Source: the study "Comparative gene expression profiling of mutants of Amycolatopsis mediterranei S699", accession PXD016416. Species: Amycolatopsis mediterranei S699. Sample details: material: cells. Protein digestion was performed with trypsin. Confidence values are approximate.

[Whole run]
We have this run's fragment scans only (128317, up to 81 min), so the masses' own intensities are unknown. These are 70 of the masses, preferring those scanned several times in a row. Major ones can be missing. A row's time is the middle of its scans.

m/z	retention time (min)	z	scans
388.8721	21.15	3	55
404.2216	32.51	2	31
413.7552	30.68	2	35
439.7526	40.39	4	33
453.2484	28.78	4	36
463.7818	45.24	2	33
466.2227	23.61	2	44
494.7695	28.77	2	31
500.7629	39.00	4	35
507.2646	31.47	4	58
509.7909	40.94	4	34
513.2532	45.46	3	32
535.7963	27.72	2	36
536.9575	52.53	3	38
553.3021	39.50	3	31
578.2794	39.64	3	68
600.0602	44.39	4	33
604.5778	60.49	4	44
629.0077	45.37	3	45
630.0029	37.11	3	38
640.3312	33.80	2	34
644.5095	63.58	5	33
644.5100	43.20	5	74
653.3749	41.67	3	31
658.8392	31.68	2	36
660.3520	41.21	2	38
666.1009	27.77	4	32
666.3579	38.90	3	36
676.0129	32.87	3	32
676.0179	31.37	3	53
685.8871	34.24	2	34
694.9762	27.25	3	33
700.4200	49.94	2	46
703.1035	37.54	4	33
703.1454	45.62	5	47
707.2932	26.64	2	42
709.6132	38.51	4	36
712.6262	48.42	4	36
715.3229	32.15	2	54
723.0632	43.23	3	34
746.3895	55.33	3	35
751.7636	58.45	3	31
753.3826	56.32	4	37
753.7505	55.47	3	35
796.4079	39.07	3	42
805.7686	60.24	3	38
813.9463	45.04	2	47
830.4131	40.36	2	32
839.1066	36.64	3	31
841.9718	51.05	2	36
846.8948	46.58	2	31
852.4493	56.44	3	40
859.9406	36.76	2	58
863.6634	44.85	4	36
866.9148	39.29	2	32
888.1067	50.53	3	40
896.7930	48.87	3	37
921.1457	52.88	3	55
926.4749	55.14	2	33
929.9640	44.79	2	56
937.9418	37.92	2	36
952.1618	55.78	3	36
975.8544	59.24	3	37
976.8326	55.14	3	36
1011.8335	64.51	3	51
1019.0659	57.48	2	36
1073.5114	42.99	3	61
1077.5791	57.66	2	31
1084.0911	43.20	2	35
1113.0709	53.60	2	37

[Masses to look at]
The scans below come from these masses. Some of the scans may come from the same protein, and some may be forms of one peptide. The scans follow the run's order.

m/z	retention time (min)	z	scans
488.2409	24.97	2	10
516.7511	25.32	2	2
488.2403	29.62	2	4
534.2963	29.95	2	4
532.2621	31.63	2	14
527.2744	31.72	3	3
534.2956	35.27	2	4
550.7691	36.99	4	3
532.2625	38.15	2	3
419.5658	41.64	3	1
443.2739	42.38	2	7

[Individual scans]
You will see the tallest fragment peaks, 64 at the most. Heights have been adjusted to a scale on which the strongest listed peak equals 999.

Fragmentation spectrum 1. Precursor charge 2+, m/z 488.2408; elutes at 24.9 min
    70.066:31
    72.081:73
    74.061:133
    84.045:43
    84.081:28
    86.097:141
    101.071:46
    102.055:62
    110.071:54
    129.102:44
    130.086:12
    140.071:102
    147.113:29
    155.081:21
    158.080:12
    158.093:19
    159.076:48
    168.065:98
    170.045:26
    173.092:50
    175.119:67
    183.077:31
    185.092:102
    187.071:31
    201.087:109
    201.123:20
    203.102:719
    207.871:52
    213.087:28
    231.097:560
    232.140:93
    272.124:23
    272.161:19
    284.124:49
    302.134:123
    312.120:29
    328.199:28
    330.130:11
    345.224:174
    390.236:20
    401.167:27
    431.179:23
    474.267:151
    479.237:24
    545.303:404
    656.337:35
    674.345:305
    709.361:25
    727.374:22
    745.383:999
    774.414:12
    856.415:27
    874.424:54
Fragment matches:
745.383 y(7)+
203.102 a(2)+
231.097 b(2)+
545.303 y(5)+
674.345 y(6)+
345.224 y(3)+
474.267 y(4)+
86.097 imm L/I
74.061 a(1)+
302.134 b(3)+
201.087 int EA
232.140 y(2)+
175.119 y(1)+
102.055 imm E
874.424 y(8)+
173.092 int EA-CO
284.124 b(3)-H2O+
84.045 imm E-H2O
656.337 y(6)-H2O+
183.077 int EA-H2O
312.120 int EAE-H2O
213.087 b(2)-H2O+
328.199 y(3)-NH3+
856.415 y(8)-H2O+
401.167 int EAEA
479.237 precursor-H2O++
431.179 b(4)+
272.124 int AEA
727.374 y(7)-H2O+
158.093 y(1)-NH3+
330.130 int EAE
Top candidate: TEAEAEIGR, 0.99

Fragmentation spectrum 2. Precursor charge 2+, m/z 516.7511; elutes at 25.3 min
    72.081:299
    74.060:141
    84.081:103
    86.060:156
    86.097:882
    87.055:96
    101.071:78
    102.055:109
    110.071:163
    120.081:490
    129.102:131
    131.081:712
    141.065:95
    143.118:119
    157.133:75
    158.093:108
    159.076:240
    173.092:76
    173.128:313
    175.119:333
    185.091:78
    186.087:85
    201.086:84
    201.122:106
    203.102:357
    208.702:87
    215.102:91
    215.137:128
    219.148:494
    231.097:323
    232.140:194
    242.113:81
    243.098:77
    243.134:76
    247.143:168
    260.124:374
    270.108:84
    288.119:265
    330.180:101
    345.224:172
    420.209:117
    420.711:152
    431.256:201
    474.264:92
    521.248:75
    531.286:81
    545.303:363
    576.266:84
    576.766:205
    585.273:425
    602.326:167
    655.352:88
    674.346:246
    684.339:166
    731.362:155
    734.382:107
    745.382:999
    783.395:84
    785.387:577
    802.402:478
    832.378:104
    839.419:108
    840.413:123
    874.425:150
Compared with scan 1, this peptide measures about 57.02 Da heavier. The peaks in common include scan 1's y(1)+, y(2)+, y(3)+, y(4)+, y(5)+, y(6)+, y(7)+ and y(8)+. Moved by the same mass: that scan's b(2)+ to 288.119.
Fragment matches:
745.382 y(7)+
86.097 imm L/I
131.081 a(1)+
260.124 a(2)+
545.303 y(5)+
175.119 y(1)+
288.119 b(2)+
674.346 y(6)+
159.076 b(1)+
232.140 y(2)+
345.224 y(3)+
874.425 y(8)+
74.060 imm T
102.055 imm E
158.093 y(1)-NH3+
474.264 y(4)+
270.108 b(2)-H2O+
Top candidate: [Carbamidomethyl]-TEAEAEIGR, 0.85; or anything else, 0.15

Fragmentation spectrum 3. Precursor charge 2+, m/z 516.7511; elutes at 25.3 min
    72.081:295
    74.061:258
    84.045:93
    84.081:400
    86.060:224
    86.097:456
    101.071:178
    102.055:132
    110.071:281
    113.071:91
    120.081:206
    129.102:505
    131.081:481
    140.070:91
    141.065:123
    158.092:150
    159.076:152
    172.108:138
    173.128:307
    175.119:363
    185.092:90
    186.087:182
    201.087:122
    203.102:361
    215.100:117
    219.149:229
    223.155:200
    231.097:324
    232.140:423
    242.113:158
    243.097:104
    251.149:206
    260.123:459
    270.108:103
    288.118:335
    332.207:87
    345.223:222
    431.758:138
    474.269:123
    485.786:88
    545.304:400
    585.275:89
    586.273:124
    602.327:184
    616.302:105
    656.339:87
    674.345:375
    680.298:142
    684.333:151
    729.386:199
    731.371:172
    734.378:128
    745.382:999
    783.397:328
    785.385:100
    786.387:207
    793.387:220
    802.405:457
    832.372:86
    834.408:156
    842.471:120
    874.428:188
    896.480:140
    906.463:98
The same precursor as scan 2 and at about the same time. Recurring here: that scan's y(1)+, y(2)+, y(3)+, y(4)+, y(5)+, y(6)+, y(7)+ and y(8)+.
Fragment matches:
745.382 y(7)+
131.081 a(1)+
260.123 a(2)+
86.097 imm L/I
232.140 y(2)+
545.304 y(5)+
674.345 y(6)+
175.119 y(1)+
288.118 b(2)+
74.061 imm T
345.223 y(3)+
874.428 y(8)+
159.076 b(1)+
158.092 y(1)-NH3+
102.055 imm E
474.269 y(4)+
270.108 b(2)-H2O+
84.045 imm E-H2O
656.339 y(6)-H2O+
Top candidate: [Carbamidomethyl]-TEAEAEIGR, 0.85; or anything else, 0.15

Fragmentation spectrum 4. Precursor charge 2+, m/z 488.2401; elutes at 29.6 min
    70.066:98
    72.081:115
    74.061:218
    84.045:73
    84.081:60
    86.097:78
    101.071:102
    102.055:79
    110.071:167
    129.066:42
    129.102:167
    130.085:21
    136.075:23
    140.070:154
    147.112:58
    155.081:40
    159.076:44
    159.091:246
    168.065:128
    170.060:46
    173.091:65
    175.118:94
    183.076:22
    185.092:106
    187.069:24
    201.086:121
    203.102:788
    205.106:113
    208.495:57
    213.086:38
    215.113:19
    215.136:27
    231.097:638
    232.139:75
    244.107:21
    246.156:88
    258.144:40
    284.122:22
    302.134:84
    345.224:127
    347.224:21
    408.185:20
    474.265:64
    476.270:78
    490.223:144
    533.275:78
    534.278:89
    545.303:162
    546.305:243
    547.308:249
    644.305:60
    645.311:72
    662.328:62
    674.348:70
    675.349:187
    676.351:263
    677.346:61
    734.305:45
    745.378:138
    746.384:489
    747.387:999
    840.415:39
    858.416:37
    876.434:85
Same precursor as scan 1, but 5 min later. Recurring here: that scan's b(3)+, y(1)+, y(2)+, y(3)+, y(4)+, y(5)+, y(6)+ and y(7)+.
Fragment matches:
203.102 a(2)+
231.097 b(2)+
74.061 a(1)+
545.303 y(5)+
745.378 y(7)+
345.224 y(3)+
175.118 y(1)+
302.134 b(3)+
102.055 imm E
86.097 imm L/I
232.139 y(2)+
84.045 imm E-H2O
674.348 y(6)+
474.265 y(4)+
213.086 b(2)-H2O+
284.122 b(3)-H2O+
215.113 y(2)-NH3+
Top candidate: TEAEAEIGR, 0.99

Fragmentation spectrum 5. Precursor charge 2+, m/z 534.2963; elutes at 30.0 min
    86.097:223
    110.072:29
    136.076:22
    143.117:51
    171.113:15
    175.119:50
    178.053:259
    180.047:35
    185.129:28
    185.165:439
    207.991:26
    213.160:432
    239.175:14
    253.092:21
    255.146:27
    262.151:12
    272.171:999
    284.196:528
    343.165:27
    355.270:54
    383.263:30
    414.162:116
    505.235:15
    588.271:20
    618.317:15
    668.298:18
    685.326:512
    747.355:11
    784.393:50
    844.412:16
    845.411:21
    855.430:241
Fragment matches:
272.171 y(2)+
284.196 b(3)+
685.326 y(6)+
185.165 a(2)+
213.160 b(2)+
855.430 y(8)+
86.097 imm L/I
414.162 int PSND
355.270 a(4)+
143.117 int AV-CO
784.393 y(7)+
175.119 y(1)+
383.263 b(4)+
185.129 int IA
255.146 y(2)-NH3+
343.165 y(6)++
588.271 y(5)+
668.298 y(6)-NH3+
171.113 int AV
Top candidate: VIAVPSNDPR, 0.99

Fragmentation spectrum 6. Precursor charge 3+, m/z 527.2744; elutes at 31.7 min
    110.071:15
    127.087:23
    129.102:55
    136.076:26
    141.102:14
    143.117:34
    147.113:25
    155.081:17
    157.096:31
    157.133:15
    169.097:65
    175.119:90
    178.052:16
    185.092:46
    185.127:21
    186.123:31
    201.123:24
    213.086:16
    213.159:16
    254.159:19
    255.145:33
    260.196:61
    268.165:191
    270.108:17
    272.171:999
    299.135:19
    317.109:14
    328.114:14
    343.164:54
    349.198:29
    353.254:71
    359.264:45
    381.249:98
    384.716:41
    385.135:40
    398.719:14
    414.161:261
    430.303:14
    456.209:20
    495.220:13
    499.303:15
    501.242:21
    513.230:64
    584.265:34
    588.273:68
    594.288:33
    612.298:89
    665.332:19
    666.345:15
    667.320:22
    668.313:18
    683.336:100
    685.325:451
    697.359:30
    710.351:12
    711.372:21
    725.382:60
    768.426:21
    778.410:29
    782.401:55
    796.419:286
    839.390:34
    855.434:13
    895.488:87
Compared with scan 5, the neutral mass is about 512.22 Da heavier. Shared peaks include scan 5's y(1)+, y(2)+, y(5)+, y(6)+, y(6)++ and y(8)+. Shifted by that mass: that scan's b(2)+ to 725.382 (b(7)+ here), b(3)+ to 796.419 (b(8)+ here), b(4)+ to 895.488 (b(9)+ here).
Fragment matches:
272.171 y(2)+
685.325 y(6)+
796.419 b(8)+
414.161 int PSND
268.165 int AVP
381.249 int IAVP
175.119 y(1)+
612.298 b(6)+
895.488 b(9)+
588.273 y(5)+
513.230 b(5)+
725.382 b(7)+
343.164 y(6)++
185.092 int PS
385.135 b(4)+
594.288 b(6)-H2O+
255.145 y(2)-NH3+
157.096 int PS-CO
778.410 b(8)-H2O+
127.087 a(2)+
667.320 y(6)-H2O+
768.426 a(8)+
501.242 y(4)+
185.127 int IA
456.209 int PDDK
299.135 int PSN
254.159 y(2)-H2O+
155.081 b(2)+
270.108 b(3)+
213.159 int VI
213.086 int PD
157.133 int IA-CO
317.109 int SND
328.114 int PDD
495.220 b(5)-H2O+
855.434 y(8)+
Top candidate: GPDDKVIAVPSNDPR, 0.99

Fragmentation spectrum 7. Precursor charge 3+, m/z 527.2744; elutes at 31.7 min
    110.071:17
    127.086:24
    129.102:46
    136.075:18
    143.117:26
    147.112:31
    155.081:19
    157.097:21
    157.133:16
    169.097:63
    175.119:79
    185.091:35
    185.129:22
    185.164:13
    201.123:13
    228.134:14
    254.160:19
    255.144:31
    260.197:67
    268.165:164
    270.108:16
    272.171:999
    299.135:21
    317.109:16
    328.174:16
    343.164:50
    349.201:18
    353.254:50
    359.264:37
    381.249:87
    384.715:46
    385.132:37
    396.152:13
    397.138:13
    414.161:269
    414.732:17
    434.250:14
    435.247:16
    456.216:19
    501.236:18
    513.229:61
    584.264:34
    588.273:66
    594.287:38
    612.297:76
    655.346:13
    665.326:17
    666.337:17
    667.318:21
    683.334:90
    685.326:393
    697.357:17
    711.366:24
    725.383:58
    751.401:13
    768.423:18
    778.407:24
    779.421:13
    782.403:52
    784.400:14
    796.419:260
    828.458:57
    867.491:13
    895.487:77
Same precursor as scan 6 and at about the same time. Shared peaks include that scan's b(8)+, b(9)+, y(1)+, y(2)+, y(4)+, y(5)+, y(6)+ and y(6)++.
Fragment matches:
272.171 y(2)+
685.326 y(6)+
414.161 int PSND
796.419 b(8)+
268.165 int AVP
381.249 int IAVP
175.119 y(1)+
895.487 b(9)+
612.297 b(6)+
588.273 y(5)+
513.229 b(5)+
725.383 b(7)+
343.164 y(6)++
594.287 b(6)-H2O+
385.132 b(4)+
185.091 int PS
255.144 y(2)-NH3+
778.407 b(8)-H2O+
127.086 a(2)+
185.129 int IA
157.097 int PS-CO
667.318 y(6)-H2O+
299.135 int PSN
155.081 b(2)+
254.160 y(2)-H2O+
768.423 a(8)+
501.236 y(4)+
270.108 b(3)+
317.109 int SND
157.133 int IA-CO
784.400 y(7)+
867.491 a(9)+
Top candidate: GPDDKVIAVPSNDPR, 0.99

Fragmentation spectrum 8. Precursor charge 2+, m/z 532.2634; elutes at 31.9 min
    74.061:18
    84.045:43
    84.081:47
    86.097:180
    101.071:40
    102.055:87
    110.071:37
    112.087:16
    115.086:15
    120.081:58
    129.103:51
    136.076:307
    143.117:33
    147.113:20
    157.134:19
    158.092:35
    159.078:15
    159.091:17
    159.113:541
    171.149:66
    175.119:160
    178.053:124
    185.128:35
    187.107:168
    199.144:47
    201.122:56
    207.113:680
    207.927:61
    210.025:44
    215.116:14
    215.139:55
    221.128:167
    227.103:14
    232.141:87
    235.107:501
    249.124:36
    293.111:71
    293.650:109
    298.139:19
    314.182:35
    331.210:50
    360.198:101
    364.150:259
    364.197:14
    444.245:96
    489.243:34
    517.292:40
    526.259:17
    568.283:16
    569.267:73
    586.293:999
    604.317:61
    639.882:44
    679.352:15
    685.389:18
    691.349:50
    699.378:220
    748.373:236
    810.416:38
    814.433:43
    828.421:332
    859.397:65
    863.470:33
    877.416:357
Fragment matches:
159.113 a(2)+
877.416 y(8)+
748.373 y(7)+
187.107 b(2)+
175.119 y(1)+
232.141 y(2)+
102.055 imm E
859.397 y(8)-H2O+
604.317 y(5)+
331.210 y(3)+
691.349 y(6)+
84.045 imm E-H2O
517.292 y(4)+
314.182 y(3)-NH3+
158.092 y(1)-NH3+
298.139 b(3)-H2O+
159.091 imm W
112.087 imm R-NH3
215.116 y(2)-NH3+
Top candidate: SVEGSSWVGR, 0.99

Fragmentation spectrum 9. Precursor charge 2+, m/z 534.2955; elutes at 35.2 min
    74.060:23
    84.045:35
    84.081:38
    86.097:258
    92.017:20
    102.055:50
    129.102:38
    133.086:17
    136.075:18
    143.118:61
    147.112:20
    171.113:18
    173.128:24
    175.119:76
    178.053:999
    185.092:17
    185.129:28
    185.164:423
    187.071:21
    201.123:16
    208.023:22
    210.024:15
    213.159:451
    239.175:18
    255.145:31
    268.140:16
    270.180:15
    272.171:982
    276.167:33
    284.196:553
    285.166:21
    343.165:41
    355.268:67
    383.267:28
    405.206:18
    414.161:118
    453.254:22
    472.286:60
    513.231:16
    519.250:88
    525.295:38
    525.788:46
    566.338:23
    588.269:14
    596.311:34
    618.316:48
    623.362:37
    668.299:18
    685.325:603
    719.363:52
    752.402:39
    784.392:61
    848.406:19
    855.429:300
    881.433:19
Same precursor as scan 5, but 5 min later. The peaks in common include scan 5's b(4)+, y(1)+, y(2)+, y(5)+, y(6)+, y(6)++, y(7)+ and y(8)+.
Fragment matches:
272.171 y(2)+
685.325 y(6)+
284.196 b(3)+
213.159 b(2)+
185.164 a(2)+
855.429 y(8)+
86.097 imm L/I
414.161 int PSND
175.119 y(1)+
355.268 a(4)+
784.392 y(7)+
143.118 int AV-CO
343.165 y(6)++
255.145 y(2)-NH3+
185.129 int IA
383.267 b(4)+
668.299 y(6)-NH3+
171.113 int AV
185.092 int PS
588.269 y(5)+
Top candidate: VIAVPSNDPR, 0.99

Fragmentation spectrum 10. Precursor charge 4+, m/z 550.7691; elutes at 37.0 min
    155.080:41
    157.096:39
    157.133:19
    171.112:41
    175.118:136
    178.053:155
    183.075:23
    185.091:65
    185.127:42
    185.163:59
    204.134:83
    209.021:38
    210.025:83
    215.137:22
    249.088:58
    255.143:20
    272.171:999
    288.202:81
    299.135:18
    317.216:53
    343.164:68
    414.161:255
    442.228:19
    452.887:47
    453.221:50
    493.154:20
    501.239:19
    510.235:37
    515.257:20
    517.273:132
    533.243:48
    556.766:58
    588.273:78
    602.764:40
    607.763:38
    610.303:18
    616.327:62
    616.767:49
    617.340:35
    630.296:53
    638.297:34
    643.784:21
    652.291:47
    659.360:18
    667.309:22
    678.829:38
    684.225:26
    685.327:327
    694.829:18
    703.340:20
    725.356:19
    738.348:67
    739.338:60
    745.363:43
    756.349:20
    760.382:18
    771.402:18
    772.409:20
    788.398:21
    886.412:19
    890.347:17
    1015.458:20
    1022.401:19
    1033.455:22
Compared with scan 6, this peptide measures about 620.25 Da heavier. Recurring here: scan 6's y(1)+, y(2)+, y(4)+, y(5)+, y(6)+ and y(6)++. Moved by the same mass: scan 6's b(3)+ to 890.347 (b(8)+ here).
Fragment matches:
272.171 y(2)+
685.327 y(6)+
414.161 int PSND
175.118 y(1)+
588.273 y(5)+
343.164 y(6)++
185.091 b(2)-CH4SO+
249.088 b(2)+
616.767 b(11)++
185.127 int IA
171.112 int AV
155.080 int GP
607.763 b(11)-H2O++
667.309 y(6)-H2O+
255.143 y(2)-NH3+
493.154 b(4)+
501.239 y(4)+
157.133 int IA-CO
299.135 int PSN
890.347 b(8)+
Top candidate: M[Oxidation]TDEKGPDDKVIAVPSNDPR, 0.90

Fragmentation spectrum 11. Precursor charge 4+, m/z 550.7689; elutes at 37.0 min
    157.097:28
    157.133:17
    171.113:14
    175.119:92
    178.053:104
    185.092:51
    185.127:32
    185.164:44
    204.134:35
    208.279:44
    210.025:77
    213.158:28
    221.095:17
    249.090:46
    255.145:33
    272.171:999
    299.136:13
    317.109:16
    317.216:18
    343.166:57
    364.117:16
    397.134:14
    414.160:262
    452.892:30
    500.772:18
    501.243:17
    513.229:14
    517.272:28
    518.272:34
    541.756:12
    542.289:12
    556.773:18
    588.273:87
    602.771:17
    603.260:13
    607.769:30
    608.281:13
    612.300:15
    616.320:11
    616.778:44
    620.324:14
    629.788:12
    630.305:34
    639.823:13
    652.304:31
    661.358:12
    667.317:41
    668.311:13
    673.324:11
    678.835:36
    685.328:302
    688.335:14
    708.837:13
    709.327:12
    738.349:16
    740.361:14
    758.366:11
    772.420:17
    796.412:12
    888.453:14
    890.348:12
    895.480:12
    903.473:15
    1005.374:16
The same precursor as scan 10 and at about the same time. Recurring here: scan 10's b(8)+, b(11)++, y(1)+, y(2)+, y(4)+, y(5)+, y(6)+ and y(6)++.
Fragment matches:
272.171 y(2)+
685.328 y(6)+
414.160 int PSND
175.119 y(1)+
588.273 y(5)+
343.166 y(6)++
185.092 b(2)-CH4SO+
249.090 b(2)+
185.164 int VI-CO
616.778 b(11)++
667.317 y(6)-H2O+
255.145 y(2)-NH3+
185.127 int IA
607.769 b(11)-H2O++
213.158 int VI
501.243 y(4)+
221.095 a(2)+
157.133 int IA-CO
364.117 b(3)+
317.109 int SND
1005.374 b(9)+
171.113 int AV
299.136 int PSN
668.311 y(6)-NH3+
708.837 b(13)++
890.348 b(8)+
758.366 b(14)++
673.324 b(12)++
Top candidate: M[Oxidation]TDEKGPDDKVIAVPSNDPR, 0.99

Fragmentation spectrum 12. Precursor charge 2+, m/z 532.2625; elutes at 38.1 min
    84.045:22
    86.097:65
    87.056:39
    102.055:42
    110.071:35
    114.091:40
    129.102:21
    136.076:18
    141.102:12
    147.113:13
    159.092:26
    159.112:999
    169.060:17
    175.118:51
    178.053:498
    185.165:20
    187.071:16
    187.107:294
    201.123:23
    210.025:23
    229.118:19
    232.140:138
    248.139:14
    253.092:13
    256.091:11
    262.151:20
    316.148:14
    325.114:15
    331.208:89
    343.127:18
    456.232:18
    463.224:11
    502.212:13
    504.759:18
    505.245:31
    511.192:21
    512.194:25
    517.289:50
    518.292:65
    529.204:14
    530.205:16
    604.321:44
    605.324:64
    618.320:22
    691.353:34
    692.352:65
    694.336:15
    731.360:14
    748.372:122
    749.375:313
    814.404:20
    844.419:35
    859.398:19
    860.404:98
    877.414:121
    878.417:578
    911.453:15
Same precursor as scan 8, but 6 min later. Shared peaks include scan 8's y(1)+, y(2)+, y(3)+, y(4)+, y(5)+, y(6)+, y(7)+ and y(8)+.
Fragment matches:
159.112 a(2)+
187.107 b(2)+
232.140 y(2)+
748.372 y(7)+
877.414 y(8)+
331.208 y(3)+
175.118 y(1)+
517.289 y(4)+
604.321 y(5)+
102.055 imm E
691.353 y(6)+
159.092 imm W
201.123 int VE-CO
84.045 imm E-H2O
229.118 int VE
859.398 y(8)-H2O+
169.060 int EG-H2O
187.071 int EG
316.148 b(3)+
Top candidate: SVEGSSWVGR, 0.99

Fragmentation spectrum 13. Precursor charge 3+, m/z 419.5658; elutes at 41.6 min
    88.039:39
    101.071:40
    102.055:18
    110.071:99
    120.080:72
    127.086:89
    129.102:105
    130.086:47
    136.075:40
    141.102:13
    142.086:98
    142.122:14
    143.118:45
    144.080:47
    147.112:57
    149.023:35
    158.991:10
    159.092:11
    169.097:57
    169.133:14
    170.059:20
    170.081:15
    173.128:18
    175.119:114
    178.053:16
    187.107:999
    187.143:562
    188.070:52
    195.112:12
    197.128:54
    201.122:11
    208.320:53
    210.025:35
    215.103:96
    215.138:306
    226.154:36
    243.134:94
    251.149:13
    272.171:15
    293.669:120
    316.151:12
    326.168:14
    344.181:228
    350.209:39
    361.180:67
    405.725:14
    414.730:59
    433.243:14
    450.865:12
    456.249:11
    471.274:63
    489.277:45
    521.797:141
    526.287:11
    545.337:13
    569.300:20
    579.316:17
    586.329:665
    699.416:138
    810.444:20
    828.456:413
Fragment matches:
187.107 a(2)+
586.329 y(5)+
187.143 int TI-CO
828.456 y(7)+
215.138 int TI
344.181 int TIE
521.797 y(9)++
699.416 y(6)+
293.669 y(5)++
175.119 y(1)+
215.103 b(2)+
243.134 int IE
361.180 y(3)+
471.274 y(8)++
414.730 y(7)++
197.128 int TI-H2O
489.277 y(4)+
88.039 a(1)+
350.209 y(6)++
226.154 int PK
569.300 y(5)-NH3+
810.444 y(7)-H2O+
102.055 imm E
173.128 int VT-CO
326.168 int TIE-H2O
405.725 y(7)-H2O++
316.151 b(3)+
201.122 int VT
Top candidate: DVTIEIPKGER, 0.99

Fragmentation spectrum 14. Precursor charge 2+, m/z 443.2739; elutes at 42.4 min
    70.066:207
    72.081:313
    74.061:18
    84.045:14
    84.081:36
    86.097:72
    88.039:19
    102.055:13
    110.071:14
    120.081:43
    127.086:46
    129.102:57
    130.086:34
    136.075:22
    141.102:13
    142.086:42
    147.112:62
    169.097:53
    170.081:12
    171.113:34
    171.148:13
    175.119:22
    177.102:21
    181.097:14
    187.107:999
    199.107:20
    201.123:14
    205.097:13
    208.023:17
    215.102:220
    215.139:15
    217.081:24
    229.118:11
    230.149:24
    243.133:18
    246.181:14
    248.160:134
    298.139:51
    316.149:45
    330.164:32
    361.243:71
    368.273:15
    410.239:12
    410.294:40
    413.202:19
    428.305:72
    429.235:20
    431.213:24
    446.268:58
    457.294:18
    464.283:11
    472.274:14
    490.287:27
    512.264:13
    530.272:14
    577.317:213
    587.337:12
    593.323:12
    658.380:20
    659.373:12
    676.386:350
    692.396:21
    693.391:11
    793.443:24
Fragment matches: no assignments
Top candidate: no confident match

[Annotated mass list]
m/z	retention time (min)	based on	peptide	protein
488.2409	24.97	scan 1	TEAEAEIGR	ppa
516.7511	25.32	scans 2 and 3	[Carbamidomethyl]-TEAEAEIGR	ppa
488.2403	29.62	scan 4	TEAEAEIGR	ppa
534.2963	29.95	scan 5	VIAVPSNDPR	ppa
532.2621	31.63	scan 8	SVEGSSWVGR	ppa
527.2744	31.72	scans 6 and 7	GPDDKVIAVPSNDPR	ppa
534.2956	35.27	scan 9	VIAVPSNDPR	ppa
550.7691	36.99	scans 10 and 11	M[Oxidation]TDEKGPDDKVIAVPSNDPR	ppa
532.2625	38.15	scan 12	SVEGSSWVGR	ppa
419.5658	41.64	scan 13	DVTIEIPKGER	ppa
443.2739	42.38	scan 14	unassigned	-

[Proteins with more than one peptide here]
- Scans 1, 2, 3, 4, 5, 6, 7, 8, 9, 10, 11, 12 and 13: 6 peptides of Inorganic pyrophosphatase (ppa, A0A9R0P6W8). These scans cover residues 4-14, 82-101 and 134-152 of its 172 residues.